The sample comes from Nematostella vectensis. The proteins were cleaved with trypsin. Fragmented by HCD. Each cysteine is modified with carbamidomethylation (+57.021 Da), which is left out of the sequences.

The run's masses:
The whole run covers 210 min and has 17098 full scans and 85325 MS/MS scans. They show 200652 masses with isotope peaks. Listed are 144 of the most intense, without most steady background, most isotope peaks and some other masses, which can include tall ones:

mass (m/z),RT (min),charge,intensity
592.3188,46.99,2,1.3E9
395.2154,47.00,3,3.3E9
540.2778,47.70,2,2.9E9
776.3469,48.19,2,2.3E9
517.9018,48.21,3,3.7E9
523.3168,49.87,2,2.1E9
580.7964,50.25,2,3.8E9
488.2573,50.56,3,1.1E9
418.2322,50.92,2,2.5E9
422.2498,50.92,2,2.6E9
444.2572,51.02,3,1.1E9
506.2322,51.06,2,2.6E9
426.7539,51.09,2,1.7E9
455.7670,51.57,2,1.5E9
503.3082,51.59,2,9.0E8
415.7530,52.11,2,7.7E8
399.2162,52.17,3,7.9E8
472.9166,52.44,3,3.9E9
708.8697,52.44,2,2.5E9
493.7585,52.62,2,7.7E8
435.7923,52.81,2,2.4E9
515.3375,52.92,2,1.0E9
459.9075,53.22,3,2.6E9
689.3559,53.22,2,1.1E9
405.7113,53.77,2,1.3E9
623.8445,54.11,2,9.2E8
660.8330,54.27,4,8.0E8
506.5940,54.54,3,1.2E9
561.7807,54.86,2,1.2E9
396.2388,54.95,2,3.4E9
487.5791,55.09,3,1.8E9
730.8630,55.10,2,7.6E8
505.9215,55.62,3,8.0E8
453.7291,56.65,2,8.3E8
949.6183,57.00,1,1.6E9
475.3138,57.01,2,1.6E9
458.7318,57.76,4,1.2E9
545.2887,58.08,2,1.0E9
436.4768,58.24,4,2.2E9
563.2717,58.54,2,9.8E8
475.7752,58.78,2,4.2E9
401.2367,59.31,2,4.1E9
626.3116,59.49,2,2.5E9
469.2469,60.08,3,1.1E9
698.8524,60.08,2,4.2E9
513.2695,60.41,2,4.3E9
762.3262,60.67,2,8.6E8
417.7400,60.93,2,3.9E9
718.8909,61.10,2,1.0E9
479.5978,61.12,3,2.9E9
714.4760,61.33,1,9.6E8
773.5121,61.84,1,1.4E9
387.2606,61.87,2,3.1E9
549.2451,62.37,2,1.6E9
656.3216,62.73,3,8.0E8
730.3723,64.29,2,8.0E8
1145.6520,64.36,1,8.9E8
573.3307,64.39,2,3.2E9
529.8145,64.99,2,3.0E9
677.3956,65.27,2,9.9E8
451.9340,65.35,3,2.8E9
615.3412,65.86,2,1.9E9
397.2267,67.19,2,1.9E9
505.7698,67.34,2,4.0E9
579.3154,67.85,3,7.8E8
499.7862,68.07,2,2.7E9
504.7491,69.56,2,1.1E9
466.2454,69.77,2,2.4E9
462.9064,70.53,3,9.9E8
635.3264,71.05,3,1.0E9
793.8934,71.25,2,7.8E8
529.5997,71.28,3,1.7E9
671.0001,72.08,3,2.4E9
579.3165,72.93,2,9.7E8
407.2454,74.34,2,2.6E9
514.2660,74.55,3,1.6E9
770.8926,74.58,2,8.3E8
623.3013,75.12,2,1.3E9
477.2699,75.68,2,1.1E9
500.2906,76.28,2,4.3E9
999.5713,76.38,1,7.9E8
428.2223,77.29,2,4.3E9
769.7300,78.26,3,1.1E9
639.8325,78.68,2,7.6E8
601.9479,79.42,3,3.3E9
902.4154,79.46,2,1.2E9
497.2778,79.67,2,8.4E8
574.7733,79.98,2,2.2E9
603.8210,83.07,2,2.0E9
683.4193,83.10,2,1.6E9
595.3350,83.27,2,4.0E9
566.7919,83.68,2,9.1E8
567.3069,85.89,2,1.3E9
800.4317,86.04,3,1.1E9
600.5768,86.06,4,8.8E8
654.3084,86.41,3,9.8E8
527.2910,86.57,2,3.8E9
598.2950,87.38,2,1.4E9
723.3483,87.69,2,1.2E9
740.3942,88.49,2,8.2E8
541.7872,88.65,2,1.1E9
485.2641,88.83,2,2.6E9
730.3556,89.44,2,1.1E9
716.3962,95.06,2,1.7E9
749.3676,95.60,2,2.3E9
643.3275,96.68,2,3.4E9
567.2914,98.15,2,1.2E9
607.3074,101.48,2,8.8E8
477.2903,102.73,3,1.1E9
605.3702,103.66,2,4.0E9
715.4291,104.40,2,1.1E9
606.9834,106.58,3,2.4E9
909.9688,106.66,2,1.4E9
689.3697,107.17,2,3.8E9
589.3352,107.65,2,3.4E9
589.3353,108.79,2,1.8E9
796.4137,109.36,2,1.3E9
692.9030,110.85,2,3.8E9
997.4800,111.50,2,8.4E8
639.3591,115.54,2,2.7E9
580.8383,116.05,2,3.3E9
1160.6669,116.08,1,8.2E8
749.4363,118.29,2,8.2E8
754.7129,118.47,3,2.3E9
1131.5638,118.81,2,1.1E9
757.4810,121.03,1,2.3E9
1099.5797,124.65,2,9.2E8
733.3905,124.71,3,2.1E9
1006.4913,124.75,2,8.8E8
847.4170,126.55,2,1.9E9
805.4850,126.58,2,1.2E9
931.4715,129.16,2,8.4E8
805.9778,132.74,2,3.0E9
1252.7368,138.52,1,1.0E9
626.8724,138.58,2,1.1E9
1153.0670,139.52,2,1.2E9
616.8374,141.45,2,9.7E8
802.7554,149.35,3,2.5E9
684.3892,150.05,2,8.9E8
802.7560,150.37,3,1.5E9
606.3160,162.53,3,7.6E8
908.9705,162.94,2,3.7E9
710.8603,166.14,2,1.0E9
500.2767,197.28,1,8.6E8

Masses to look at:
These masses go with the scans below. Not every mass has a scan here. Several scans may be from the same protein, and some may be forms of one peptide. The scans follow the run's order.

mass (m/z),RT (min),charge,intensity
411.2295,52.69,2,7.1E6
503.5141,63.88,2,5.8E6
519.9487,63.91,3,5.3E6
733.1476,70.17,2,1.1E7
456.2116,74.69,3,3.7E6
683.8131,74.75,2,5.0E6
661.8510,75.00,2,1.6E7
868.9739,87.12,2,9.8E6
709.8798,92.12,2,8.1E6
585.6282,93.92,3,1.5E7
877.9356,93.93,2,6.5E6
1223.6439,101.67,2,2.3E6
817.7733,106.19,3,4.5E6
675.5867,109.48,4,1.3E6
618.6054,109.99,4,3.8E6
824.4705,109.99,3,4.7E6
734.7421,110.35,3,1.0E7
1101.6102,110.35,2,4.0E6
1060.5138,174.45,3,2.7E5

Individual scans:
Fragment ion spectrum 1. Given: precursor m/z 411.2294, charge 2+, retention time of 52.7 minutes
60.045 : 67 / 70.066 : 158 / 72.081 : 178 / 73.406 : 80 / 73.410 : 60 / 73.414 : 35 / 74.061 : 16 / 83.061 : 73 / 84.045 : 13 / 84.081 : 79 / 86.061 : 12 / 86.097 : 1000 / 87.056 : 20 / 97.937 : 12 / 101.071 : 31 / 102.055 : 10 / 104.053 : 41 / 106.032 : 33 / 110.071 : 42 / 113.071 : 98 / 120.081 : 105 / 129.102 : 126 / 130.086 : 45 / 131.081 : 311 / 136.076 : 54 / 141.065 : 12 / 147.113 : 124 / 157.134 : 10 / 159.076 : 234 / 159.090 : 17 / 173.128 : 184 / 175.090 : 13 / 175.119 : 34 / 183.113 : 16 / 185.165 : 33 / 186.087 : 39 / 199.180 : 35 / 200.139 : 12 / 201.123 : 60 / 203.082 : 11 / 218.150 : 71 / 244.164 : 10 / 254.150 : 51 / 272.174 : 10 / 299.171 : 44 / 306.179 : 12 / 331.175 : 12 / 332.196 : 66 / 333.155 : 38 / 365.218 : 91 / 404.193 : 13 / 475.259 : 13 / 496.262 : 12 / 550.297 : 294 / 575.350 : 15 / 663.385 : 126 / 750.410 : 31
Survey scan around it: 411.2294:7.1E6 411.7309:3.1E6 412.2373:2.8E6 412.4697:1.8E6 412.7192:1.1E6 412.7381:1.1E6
Suggested sequence: ASLGQFAK
Certainty: very strong, 99%
Other candidates: -
Identified fragments:
60.05	imm. S
84.05	imm. Q-17
84.08	imm. K-17
86.10	imm. L/I
101.07	imm. Q
120.08	imm. F
129.10	y1-18
130.09	y1-17
131.08	a2
141.07	b2-18
147.11	y1
159.08	b2
186.09	int GQ
200.14	y2-18
201.12	y2-17
218.15	y2
244.16	a3
254.15	b3-18
299.17	int LGQ
332.20	y6^2+
333.16	int GQF
365.22	y3
404.19	int GQFA
550.30	y5
663.39	y6
750.41	y7

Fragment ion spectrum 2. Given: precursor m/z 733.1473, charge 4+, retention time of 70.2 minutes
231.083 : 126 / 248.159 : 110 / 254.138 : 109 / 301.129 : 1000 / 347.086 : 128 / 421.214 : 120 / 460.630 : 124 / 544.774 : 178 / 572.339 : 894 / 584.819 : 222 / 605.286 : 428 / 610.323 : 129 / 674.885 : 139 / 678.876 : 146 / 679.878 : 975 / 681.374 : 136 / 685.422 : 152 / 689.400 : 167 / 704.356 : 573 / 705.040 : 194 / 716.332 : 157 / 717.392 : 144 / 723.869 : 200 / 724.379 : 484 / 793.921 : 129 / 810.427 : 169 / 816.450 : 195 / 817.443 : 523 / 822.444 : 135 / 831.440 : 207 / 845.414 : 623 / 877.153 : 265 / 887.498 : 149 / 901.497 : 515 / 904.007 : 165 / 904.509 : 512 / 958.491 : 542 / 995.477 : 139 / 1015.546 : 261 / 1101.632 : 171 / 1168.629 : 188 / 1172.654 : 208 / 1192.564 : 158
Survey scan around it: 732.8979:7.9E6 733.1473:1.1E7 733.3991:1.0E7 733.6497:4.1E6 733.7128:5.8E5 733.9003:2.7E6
Suggested sequence: YHGGESLIHKPTSLVHATLAVQGAGLGSK via the M+1 peak
Certainty: strong, 90%
Other candidates: -
Identified fragments:
301.13	b2
610.32	b11^2+
681.37	b19^3+
704.36	b13^2+
705.04	b20^3+
717.39	y8
810.43	b15^2+
816.45	y9
887.50	y10
904.01	y19^2+
904.51	y19^2+ isotope
1101.63	y12
1172.65	y13

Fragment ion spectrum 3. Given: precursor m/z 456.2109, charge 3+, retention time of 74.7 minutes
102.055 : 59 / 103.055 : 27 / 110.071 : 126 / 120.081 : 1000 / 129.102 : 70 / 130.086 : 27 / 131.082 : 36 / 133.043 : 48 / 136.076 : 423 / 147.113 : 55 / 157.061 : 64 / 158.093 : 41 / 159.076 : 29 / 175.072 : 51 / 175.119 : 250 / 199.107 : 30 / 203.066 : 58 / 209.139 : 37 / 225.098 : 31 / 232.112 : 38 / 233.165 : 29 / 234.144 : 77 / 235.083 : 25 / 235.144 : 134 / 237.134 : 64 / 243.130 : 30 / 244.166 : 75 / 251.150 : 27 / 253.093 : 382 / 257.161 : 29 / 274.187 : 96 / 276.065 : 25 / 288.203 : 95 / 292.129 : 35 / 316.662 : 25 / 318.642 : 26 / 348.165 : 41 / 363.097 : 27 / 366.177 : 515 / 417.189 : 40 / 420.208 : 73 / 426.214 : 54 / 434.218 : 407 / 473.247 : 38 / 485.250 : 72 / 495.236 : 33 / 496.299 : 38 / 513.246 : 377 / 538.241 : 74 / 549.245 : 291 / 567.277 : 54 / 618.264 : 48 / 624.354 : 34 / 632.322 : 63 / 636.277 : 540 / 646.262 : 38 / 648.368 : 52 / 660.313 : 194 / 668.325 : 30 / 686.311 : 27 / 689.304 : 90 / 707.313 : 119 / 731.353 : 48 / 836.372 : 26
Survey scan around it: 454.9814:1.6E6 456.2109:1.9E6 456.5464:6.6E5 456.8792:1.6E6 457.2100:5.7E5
Suggested sequence: DHLFFASDCVR
Certainty: very strong, 99%
Other candidates: -
Identified fragments:
110.07	imm. H
120.08	imm. F
131.08	int AS-28
133.04	imm. C(cam)
158.09	y1-17
159.08	int AS
175.07	int SD-28
175.12	y1
203.07	int SD
225.10	a2
235.08	b2-18
251.15	int HL
253.09	b2
257.16	y2-17
274.19	y2
276.07	int DC
318.64	y5^2+
348.17	b3-18
363.10	int SDC
366.18	b3
417.19	y3-17
434.22	y3
485.25	a4
495.24	b4-18
513.25	b4
549.25	y4
618.26	y5-18
632.32	a5
636.28	y5
660.31	b5
689.30	y6-18
707.31	y6
731.35	b6
836.37	y7-18

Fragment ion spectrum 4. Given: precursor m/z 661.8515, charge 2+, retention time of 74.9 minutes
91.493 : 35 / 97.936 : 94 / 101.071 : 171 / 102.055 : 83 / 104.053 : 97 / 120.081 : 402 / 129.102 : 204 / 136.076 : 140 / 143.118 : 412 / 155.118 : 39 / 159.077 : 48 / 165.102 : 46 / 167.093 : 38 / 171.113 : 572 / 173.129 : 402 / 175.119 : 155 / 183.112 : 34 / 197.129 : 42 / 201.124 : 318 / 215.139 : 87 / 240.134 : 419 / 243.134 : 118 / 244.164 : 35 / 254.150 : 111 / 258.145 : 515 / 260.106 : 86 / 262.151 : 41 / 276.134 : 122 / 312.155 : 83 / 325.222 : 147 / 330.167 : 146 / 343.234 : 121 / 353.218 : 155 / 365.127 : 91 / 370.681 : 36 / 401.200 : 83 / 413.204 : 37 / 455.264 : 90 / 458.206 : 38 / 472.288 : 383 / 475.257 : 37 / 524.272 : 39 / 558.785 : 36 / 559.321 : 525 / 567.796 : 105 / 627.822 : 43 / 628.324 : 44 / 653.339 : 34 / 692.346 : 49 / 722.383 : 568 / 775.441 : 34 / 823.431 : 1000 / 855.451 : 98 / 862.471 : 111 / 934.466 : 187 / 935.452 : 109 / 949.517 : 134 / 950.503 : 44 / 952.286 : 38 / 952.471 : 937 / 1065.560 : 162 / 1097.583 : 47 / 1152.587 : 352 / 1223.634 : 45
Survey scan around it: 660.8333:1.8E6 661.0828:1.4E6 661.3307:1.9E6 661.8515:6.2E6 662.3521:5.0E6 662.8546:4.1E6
Suggested sequence: VASLETYSPISR
Certainty: very strong, 99%
Other candidates: -
Identified fragments:
102.06	imm. E
136.08	imm. Y
143.12	a2
159.08	int AS
171.11	b2
173.13	int SL-28
175.12	y1
183.11	int SL-18
201.12	int SL
215.14	int LE-28
240.13	b3-18
243.13	int LE
258.15	b3
262.15	y2
312.16	int SLE-18
330.17	int SLE
353.22	b4-18
401.20	int ASLE
455.26	y4-17
472.29	y4
524.27	y9-18^2+
559.32	y5
567.80	y10-18^2+
653.34	parent-17^2+
722.38	y6
823.43	y7
934.47	y8-18
935.45	y8-17
952.47	y8
1065.56	y9
1152.59	y10
1223.63	y11

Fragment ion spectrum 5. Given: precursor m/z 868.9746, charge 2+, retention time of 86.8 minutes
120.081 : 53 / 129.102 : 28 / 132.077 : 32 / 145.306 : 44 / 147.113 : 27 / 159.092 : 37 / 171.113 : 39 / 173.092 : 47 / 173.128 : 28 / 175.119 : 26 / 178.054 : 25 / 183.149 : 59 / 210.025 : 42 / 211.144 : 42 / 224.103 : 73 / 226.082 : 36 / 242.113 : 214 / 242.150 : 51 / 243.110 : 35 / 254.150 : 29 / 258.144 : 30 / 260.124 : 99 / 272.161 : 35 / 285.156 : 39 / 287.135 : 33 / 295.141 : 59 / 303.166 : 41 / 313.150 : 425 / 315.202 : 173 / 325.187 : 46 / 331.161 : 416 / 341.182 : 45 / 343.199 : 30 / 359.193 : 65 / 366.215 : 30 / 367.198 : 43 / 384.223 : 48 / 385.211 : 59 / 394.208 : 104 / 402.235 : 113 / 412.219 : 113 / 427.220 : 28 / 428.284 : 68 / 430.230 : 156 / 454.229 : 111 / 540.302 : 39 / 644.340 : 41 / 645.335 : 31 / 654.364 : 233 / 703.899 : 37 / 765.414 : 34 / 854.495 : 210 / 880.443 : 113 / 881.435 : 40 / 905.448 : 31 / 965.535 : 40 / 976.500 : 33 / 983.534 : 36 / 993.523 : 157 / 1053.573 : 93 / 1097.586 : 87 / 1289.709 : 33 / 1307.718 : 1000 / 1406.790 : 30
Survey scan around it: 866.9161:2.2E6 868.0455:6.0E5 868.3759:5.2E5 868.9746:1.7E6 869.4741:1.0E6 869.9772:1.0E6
Suggested sequence: ASTAVPLNEPLTDIPAK
Certainty: very strong, 99%
Other candidates: -
Identified fragments:
129.10	y1-18
147.11	y1
171.11	int AV
173.09	int TA
183.15	int PL-28
211.14	int PL
242.11	b3-18
254.15	int TAV-18
260.12	b3
272.16	int TAV
303.17	a4
313.15	b4-18
315.20	y3
325.19	int PLN
331.16	b4
359.19	int STAV
402.24	a5
412.22	b5-18
427.22	int PLTD
428.28	y4
430.23	b5
454.23	int PLNE
540.30	int PLTDI
654.36	y12^2+
703.90	y13^2+
854.50	y8
965.54	y9-18
983.53	y9
1097.59	y10
1289.71	y12-18
1307.72	y12
1406.79	y13

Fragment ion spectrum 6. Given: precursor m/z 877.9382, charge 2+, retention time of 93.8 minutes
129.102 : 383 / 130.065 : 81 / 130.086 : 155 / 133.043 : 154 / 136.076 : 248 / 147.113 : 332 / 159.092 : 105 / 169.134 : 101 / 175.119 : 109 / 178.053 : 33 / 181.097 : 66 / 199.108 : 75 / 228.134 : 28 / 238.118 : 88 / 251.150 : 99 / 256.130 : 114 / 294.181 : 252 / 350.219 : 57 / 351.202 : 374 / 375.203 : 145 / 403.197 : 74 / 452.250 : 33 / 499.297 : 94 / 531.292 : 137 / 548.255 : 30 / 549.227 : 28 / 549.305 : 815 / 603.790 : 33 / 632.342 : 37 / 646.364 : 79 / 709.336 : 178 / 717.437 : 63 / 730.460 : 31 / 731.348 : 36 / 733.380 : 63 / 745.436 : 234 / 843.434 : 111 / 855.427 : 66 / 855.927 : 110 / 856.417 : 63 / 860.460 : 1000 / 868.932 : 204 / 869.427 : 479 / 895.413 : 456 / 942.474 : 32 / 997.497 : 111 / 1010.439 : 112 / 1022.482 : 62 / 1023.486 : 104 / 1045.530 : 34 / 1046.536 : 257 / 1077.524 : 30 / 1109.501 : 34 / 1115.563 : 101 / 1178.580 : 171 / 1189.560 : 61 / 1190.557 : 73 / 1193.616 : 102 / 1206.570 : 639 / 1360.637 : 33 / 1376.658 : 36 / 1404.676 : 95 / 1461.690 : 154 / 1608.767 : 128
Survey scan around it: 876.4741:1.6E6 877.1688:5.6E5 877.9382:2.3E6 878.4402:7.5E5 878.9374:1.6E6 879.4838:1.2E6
Suggested sequence: RTIQFVDWCPTGFK
Certainty: very strong, 99%
Other candidates: -
Identified fragments:
129.10	y1-18
130.09	y1-17
133.04	imm. C(cam)
147.11	y1
159.09	imm. W
181.10	int PT-18
199.11	int PT
238.12	int PTG-18
256.13	int PTG
294.18	y2
351.20	y3
375.20	int QFV
403.20	int PTGF
452.25	y4
499.30	b4
531.29	y5-18
549.31	y5
603.79	b9^2+
646.36	b5
709.34	y6
717.44	a6
731.35	b12^2+
745.44	b6
843.43	b7-17
860.46	b7
868.93	parent-18^2+
869.43	parent-17^2+
895.41	y7
1010.44	y8
1046.54	b8
1109.50	y9
1178.58	a9
1206.57	b9
1404.68	b11
1461.69	b12
1608.77	b13

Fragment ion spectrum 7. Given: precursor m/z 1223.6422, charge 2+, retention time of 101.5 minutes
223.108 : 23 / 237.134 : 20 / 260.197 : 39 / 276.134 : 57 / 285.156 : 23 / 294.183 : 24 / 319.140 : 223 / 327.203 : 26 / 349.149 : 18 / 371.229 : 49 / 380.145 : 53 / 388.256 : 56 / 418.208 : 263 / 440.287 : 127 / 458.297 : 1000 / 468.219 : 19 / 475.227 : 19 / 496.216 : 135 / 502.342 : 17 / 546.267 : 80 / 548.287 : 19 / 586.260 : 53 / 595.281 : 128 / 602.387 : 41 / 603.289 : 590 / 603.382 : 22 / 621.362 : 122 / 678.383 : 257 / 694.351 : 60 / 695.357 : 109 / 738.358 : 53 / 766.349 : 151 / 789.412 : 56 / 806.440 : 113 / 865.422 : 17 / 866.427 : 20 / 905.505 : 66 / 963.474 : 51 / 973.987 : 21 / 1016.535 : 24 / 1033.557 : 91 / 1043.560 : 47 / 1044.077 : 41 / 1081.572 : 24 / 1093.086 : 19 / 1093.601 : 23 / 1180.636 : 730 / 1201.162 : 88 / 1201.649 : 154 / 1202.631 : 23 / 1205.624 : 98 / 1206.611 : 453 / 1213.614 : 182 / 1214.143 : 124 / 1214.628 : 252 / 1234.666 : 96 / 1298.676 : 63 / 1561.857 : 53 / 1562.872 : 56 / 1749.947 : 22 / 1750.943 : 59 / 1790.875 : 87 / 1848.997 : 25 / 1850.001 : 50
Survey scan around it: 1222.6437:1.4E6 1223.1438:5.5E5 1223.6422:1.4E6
Suggested sequence: not identified

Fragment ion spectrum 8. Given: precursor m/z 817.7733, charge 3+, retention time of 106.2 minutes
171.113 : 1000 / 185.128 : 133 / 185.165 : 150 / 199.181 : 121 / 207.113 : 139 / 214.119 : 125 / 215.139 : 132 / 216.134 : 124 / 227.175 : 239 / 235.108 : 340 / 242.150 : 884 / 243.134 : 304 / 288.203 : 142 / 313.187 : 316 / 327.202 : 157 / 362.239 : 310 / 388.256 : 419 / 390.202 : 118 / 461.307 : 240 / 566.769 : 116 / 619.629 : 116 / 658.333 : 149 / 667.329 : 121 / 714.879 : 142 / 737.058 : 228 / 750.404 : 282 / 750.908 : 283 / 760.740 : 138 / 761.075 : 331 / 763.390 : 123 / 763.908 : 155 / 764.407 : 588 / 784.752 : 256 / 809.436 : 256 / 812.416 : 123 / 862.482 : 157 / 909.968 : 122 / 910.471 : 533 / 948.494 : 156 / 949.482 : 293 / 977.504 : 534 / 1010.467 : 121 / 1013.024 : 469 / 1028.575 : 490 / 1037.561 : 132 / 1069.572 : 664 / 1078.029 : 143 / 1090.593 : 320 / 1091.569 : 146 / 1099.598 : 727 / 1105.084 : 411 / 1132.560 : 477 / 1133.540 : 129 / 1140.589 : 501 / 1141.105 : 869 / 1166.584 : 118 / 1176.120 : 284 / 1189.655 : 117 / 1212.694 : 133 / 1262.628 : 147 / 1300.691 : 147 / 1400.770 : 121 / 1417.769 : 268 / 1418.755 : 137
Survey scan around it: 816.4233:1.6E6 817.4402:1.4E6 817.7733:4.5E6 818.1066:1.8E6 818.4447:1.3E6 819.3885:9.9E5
Suggested sequence: VAAALENNHLLDVIDQCLVSKK via the M+1 peak
Certainty: very strong, 99%
Other candidates: -
Identified fragments:
171.11	b2
214.12	int AAA
242.15	b3
313.19	b4
327.20	int AAAL
362.24	y3
461.31	y4
737.06	y19^3+
760.74	y20^3+
761.08	y20^3+ isotope
862.48	y7
948.49	y16^2+
977.50	y8
1013.02	y17^2+
1069.57	y18^2+
1090.59	y9
1105.08	y19^2+
1140.59	y20^2+
1176.12	y21^2+
1189.66	y10
1417.77	y12

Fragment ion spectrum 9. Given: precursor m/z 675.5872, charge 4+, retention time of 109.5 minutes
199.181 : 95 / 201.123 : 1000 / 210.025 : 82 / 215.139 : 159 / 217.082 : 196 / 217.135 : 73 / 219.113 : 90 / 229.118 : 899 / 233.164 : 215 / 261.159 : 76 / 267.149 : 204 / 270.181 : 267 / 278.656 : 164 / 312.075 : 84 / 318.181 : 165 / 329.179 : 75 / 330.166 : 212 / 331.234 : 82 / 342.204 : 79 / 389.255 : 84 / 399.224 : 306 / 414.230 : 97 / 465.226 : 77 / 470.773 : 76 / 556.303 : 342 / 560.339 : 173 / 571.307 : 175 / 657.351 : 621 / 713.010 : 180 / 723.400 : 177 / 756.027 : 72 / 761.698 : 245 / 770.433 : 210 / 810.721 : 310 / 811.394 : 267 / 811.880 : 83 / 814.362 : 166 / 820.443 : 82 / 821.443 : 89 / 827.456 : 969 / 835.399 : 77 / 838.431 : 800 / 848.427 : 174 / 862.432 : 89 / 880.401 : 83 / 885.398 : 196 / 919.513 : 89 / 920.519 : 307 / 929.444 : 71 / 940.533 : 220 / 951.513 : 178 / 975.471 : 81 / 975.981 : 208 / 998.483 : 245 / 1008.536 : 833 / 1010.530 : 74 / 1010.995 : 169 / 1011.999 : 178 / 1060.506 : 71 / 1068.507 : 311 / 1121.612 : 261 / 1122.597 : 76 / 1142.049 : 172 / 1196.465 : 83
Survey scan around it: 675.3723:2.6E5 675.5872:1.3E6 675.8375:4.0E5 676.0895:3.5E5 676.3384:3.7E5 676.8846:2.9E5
Suggested sequence: VGLFFDAGSRYETDSNLGITHMLR
Certainty: very strong, 99%
Other candidates: -
Identified fragments:
270.18	b3
278.66	y4^2+
318.18	int GLF
329.18	y5^2+
414.23	y7^2+
470.77	y8^2+
556.30	y4
571.31	y10^2+
657.35	y5
761.70	y20^3+
770.43	y6
810.72	y21^3+
814.36	b15-18^2+
827.46	y7
848.43	y22^3+
880.40	b16^2+
940.53	y8
975.47	y17^2+
1011.00	y18^2+
1068.51	y19^2+
1142.05	y20^2+

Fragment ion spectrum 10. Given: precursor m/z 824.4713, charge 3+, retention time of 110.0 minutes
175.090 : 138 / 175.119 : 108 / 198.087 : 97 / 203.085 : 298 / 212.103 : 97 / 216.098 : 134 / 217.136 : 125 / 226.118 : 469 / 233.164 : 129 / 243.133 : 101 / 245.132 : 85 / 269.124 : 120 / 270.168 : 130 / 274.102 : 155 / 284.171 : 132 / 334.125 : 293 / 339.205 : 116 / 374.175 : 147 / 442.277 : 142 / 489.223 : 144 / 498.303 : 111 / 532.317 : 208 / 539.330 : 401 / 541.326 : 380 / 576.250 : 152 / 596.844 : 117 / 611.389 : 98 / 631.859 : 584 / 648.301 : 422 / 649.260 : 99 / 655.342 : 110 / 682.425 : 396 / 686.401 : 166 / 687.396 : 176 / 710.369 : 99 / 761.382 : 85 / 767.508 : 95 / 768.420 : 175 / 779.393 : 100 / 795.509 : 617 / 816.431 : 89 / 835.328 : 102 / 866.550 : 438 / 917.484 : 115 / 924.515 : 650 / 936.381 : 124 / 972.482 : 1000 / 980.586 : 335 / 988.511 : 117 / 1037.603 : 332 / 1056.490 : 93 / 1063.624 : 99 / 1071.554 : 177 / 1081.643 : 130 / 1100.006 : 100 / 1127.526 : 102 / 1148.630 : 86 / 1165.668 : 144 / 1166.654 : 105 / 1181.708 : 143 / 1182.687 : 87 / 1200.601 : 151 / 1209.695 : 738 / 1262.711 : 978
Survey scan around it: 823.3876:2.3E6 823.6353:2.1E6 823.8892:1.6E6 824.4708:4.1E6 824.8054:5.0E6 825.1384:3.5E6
Suggested sequence: IRLDLAIANTQPQIGVLEELHK
Certainty: very strong, 99%
Other candidates: -
Identified fragments:
198.09	int NT-18
216.10	int NT
226.12	int QP
243.13	int LE
284.17	y2
339.21	int PQI
498.30	b4
532.32	b10-18^2+
541.33	b10^2+
596.84	b11-17^2+
611.39	b5
631.86	y11^2+
655.34	y5
682.43	b6
768.42	y6
795.51	b7
866.55	b8
924.52	y8
980.59	b9
1037.60	y9
1063.62	b10-18
1081.64	b10
1148.63	y10-17
1165.67	y10
1181.71	a11
1209.70	b11
1262.71	y11

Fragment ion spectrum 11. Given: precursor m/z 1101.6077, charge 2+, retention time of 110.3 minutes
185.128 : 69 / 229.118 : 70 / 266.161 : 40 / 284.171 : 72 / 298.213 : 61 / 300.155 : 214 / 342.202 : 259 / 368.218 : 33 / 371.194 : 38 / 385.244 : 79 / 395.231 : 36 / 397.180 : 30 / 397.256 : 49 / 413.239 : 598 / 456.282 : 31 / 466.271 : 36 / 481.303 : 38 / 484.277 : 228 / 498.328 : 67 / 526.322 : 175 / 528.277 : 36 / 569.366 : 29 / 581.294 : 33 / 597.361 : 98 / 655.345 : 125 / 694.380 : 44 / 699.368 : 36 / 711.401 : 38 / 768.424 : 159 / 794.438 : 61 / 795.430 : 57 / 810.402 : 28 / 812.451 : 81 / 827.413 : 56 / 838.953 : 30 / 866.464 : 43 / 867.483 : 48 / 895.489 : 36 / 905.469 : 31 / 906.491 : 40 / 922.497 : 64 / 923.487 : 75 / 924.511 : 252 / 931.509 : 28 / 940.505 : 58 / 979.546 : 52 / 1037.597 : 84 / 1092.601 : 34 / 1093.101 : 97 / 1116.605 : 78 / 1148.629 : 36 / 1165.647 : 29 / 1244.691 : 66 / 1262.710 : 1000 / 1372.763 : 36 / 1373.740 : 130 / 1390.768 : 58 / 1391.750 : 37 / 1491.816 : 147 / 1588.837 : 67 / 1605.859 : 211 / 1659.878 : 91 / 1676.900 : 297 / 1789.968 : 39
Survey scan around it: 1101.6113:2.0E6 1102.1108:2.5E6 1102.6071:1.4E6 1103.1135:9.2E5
Relative to scan 10, this peptide measures about 269.19 Da lighter. The peaks in common include scan 10's y2, y5, y6, y8, y9, y10 and y11. Shifted by that mass: that scan's b4 to 229.12 (b2 here), b5 to 342.20 (b3 here), b6 to 413.24 (b4 here), b7 to 526.32 (b5 here), b8 to 597.36 (b6 here).
Suggested sequence: LDLAIANTQPQIGVLEELHK
Certainty: very strong, 99%
Other candidates: -
Identified fragments:
185.13	int LA
229.12	b2
266.16	y2-18
284.17	y2
298.21	int LAI
300.16	int DLA
342.20	b3
385.24	a4
395.23	b4-18
397.26	y3
413.24	b4
498.33	a5
526.32	b5
569.37	a6
597.36	b6
655.35	y5
694.38	b7-17
711.40	b7
768.42	y6
794.44	b8-18
795.43	b8-17
812.45	b8
838.95	y15^2+
867.48	y7
895.49	y16^2+
922.50	b9-18
923.49	b9-17
924.51	y8
940.51	b9
1037.60	y9
1092.60	parent-18^2+
1093.10	parent-17^2+
1148.63	y10-17
1165.65	y10
1244.69	y11-18
1262.71	y11
1372.76	y12-18
1373.74	y12-17
1390.77	y12
1491.82	y13
1588.84	y14-17
1605.86	y14
1659.88	b16-17
1789.97	y16

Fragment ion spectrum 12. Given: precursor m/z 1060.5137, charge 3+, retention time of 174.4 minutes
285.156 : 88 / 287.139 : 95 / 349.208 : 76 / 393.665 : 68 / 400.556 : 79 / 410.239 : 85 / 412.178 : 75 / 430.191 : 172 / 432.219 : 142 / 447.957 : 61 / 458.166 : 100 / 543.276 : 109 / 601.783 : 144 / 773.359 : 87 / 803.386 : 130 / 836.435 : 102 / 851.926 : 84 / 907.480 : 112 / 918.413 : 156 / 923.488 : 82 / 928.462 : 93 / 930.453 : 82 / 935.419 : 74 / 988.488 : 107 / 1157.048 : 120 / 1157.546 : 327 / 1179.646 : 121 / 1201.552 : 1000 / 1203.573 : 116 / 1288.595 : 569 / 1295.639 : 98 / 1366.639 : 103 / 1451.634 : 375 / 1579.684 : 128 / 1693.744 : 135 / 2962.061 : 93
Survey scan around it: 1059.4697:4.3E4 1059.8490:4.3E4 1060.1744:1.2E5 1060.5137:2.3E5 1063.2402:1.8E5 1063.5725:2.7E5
Suggested sequence: DSVGAIIDSLAEVTLNGAYSPWDLEEAGER via the M+2 peak
Certainty: strong, 90%
Other candidates: -
Identified fragments:
285.16	int LNG
412.18	b5-18
430.19	b5
432.22	y4
543.28	b6
803.39	y7
918.41	y8
1201.55	y10
1451.63	y12
1579.68	y14
1693.74	y15

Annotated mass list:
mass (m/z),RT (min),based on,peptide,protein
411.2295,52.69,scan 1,ASLGQFAK,Uncharacterized protein (A7S8C3)
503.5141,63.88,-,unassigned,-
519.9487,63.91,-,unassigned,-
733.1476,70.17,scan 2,YHGGESLIHKPTSLVHATLAVQGAGLGSK via the M+1 peak,Uncharacterized protein (A7S8C3)
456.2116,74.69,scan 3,DHLFFASDCVR,Uncharacterized protein (A7S8C3)
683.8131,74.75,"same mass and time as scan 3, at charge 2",DHLFFASDCVR,Uncharacterized protein (A7S8C3)
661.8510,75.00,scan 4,VASLETYSPISR,Uncharacterized protein (A7S8C3)
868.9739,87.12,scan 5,ASTAVPLNEPLTDIPAK,Uncharacterized protein (A7S8C3)
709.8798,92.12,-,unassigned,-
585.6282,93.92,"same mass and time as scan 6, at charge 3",RTIQFVDWCPTGFK,Tubulin alpha chain (A7S3G2)
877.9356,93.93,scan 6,RTIQFVDWCPTGFK,Tubulin alpha chain (A7S3G2)
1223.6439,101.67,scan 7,unassigned,-
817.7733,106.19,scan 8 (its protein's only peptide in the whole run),VAAALENNHLLDVIDQCLVSKK via the M+1 peak,MIP18 family-like domain-containing protein (A7RPY9) (rests on one peptide)
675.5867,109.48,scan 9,VGLFFDAGSRYETDSNLGITHMLR,Uncharacterized protein (A7S8C3)
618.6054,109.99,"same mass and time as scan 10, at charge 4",IRLDLAIANTQPQIGVLEELHK,Uncharacterized protein (A7S8C3)
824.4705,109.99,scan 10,IRLDLAIANTQPQIGVLEELHK,Uncharacterized protein (A7S8C3)
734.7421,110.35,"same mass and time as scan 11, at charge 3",LDLAIANTQPQIGVLEELHK,Uncharacterized protein (A7S8C3)
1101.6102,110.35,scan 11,LDLAIANTQPQIGVLEELHK,Uncharacterized protein (A7S8C3)
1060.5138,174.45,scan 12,DSVGAIIDSLAEVTLNGAYSPWDLEEAGER via the M+2 peak,Uncharacterized protein (A7S8C3)

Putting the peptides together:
- Scans 1, 2, 3, 4, 5, 9, 10, 11 and 12: 9 peptides of Uncharacterized protein (NEMVEDRAFT_v1g243534, A7S8C3). These scans cover residues 27-43, 63-98, 131-193, 269-297 and 370-377 of its 696 residues.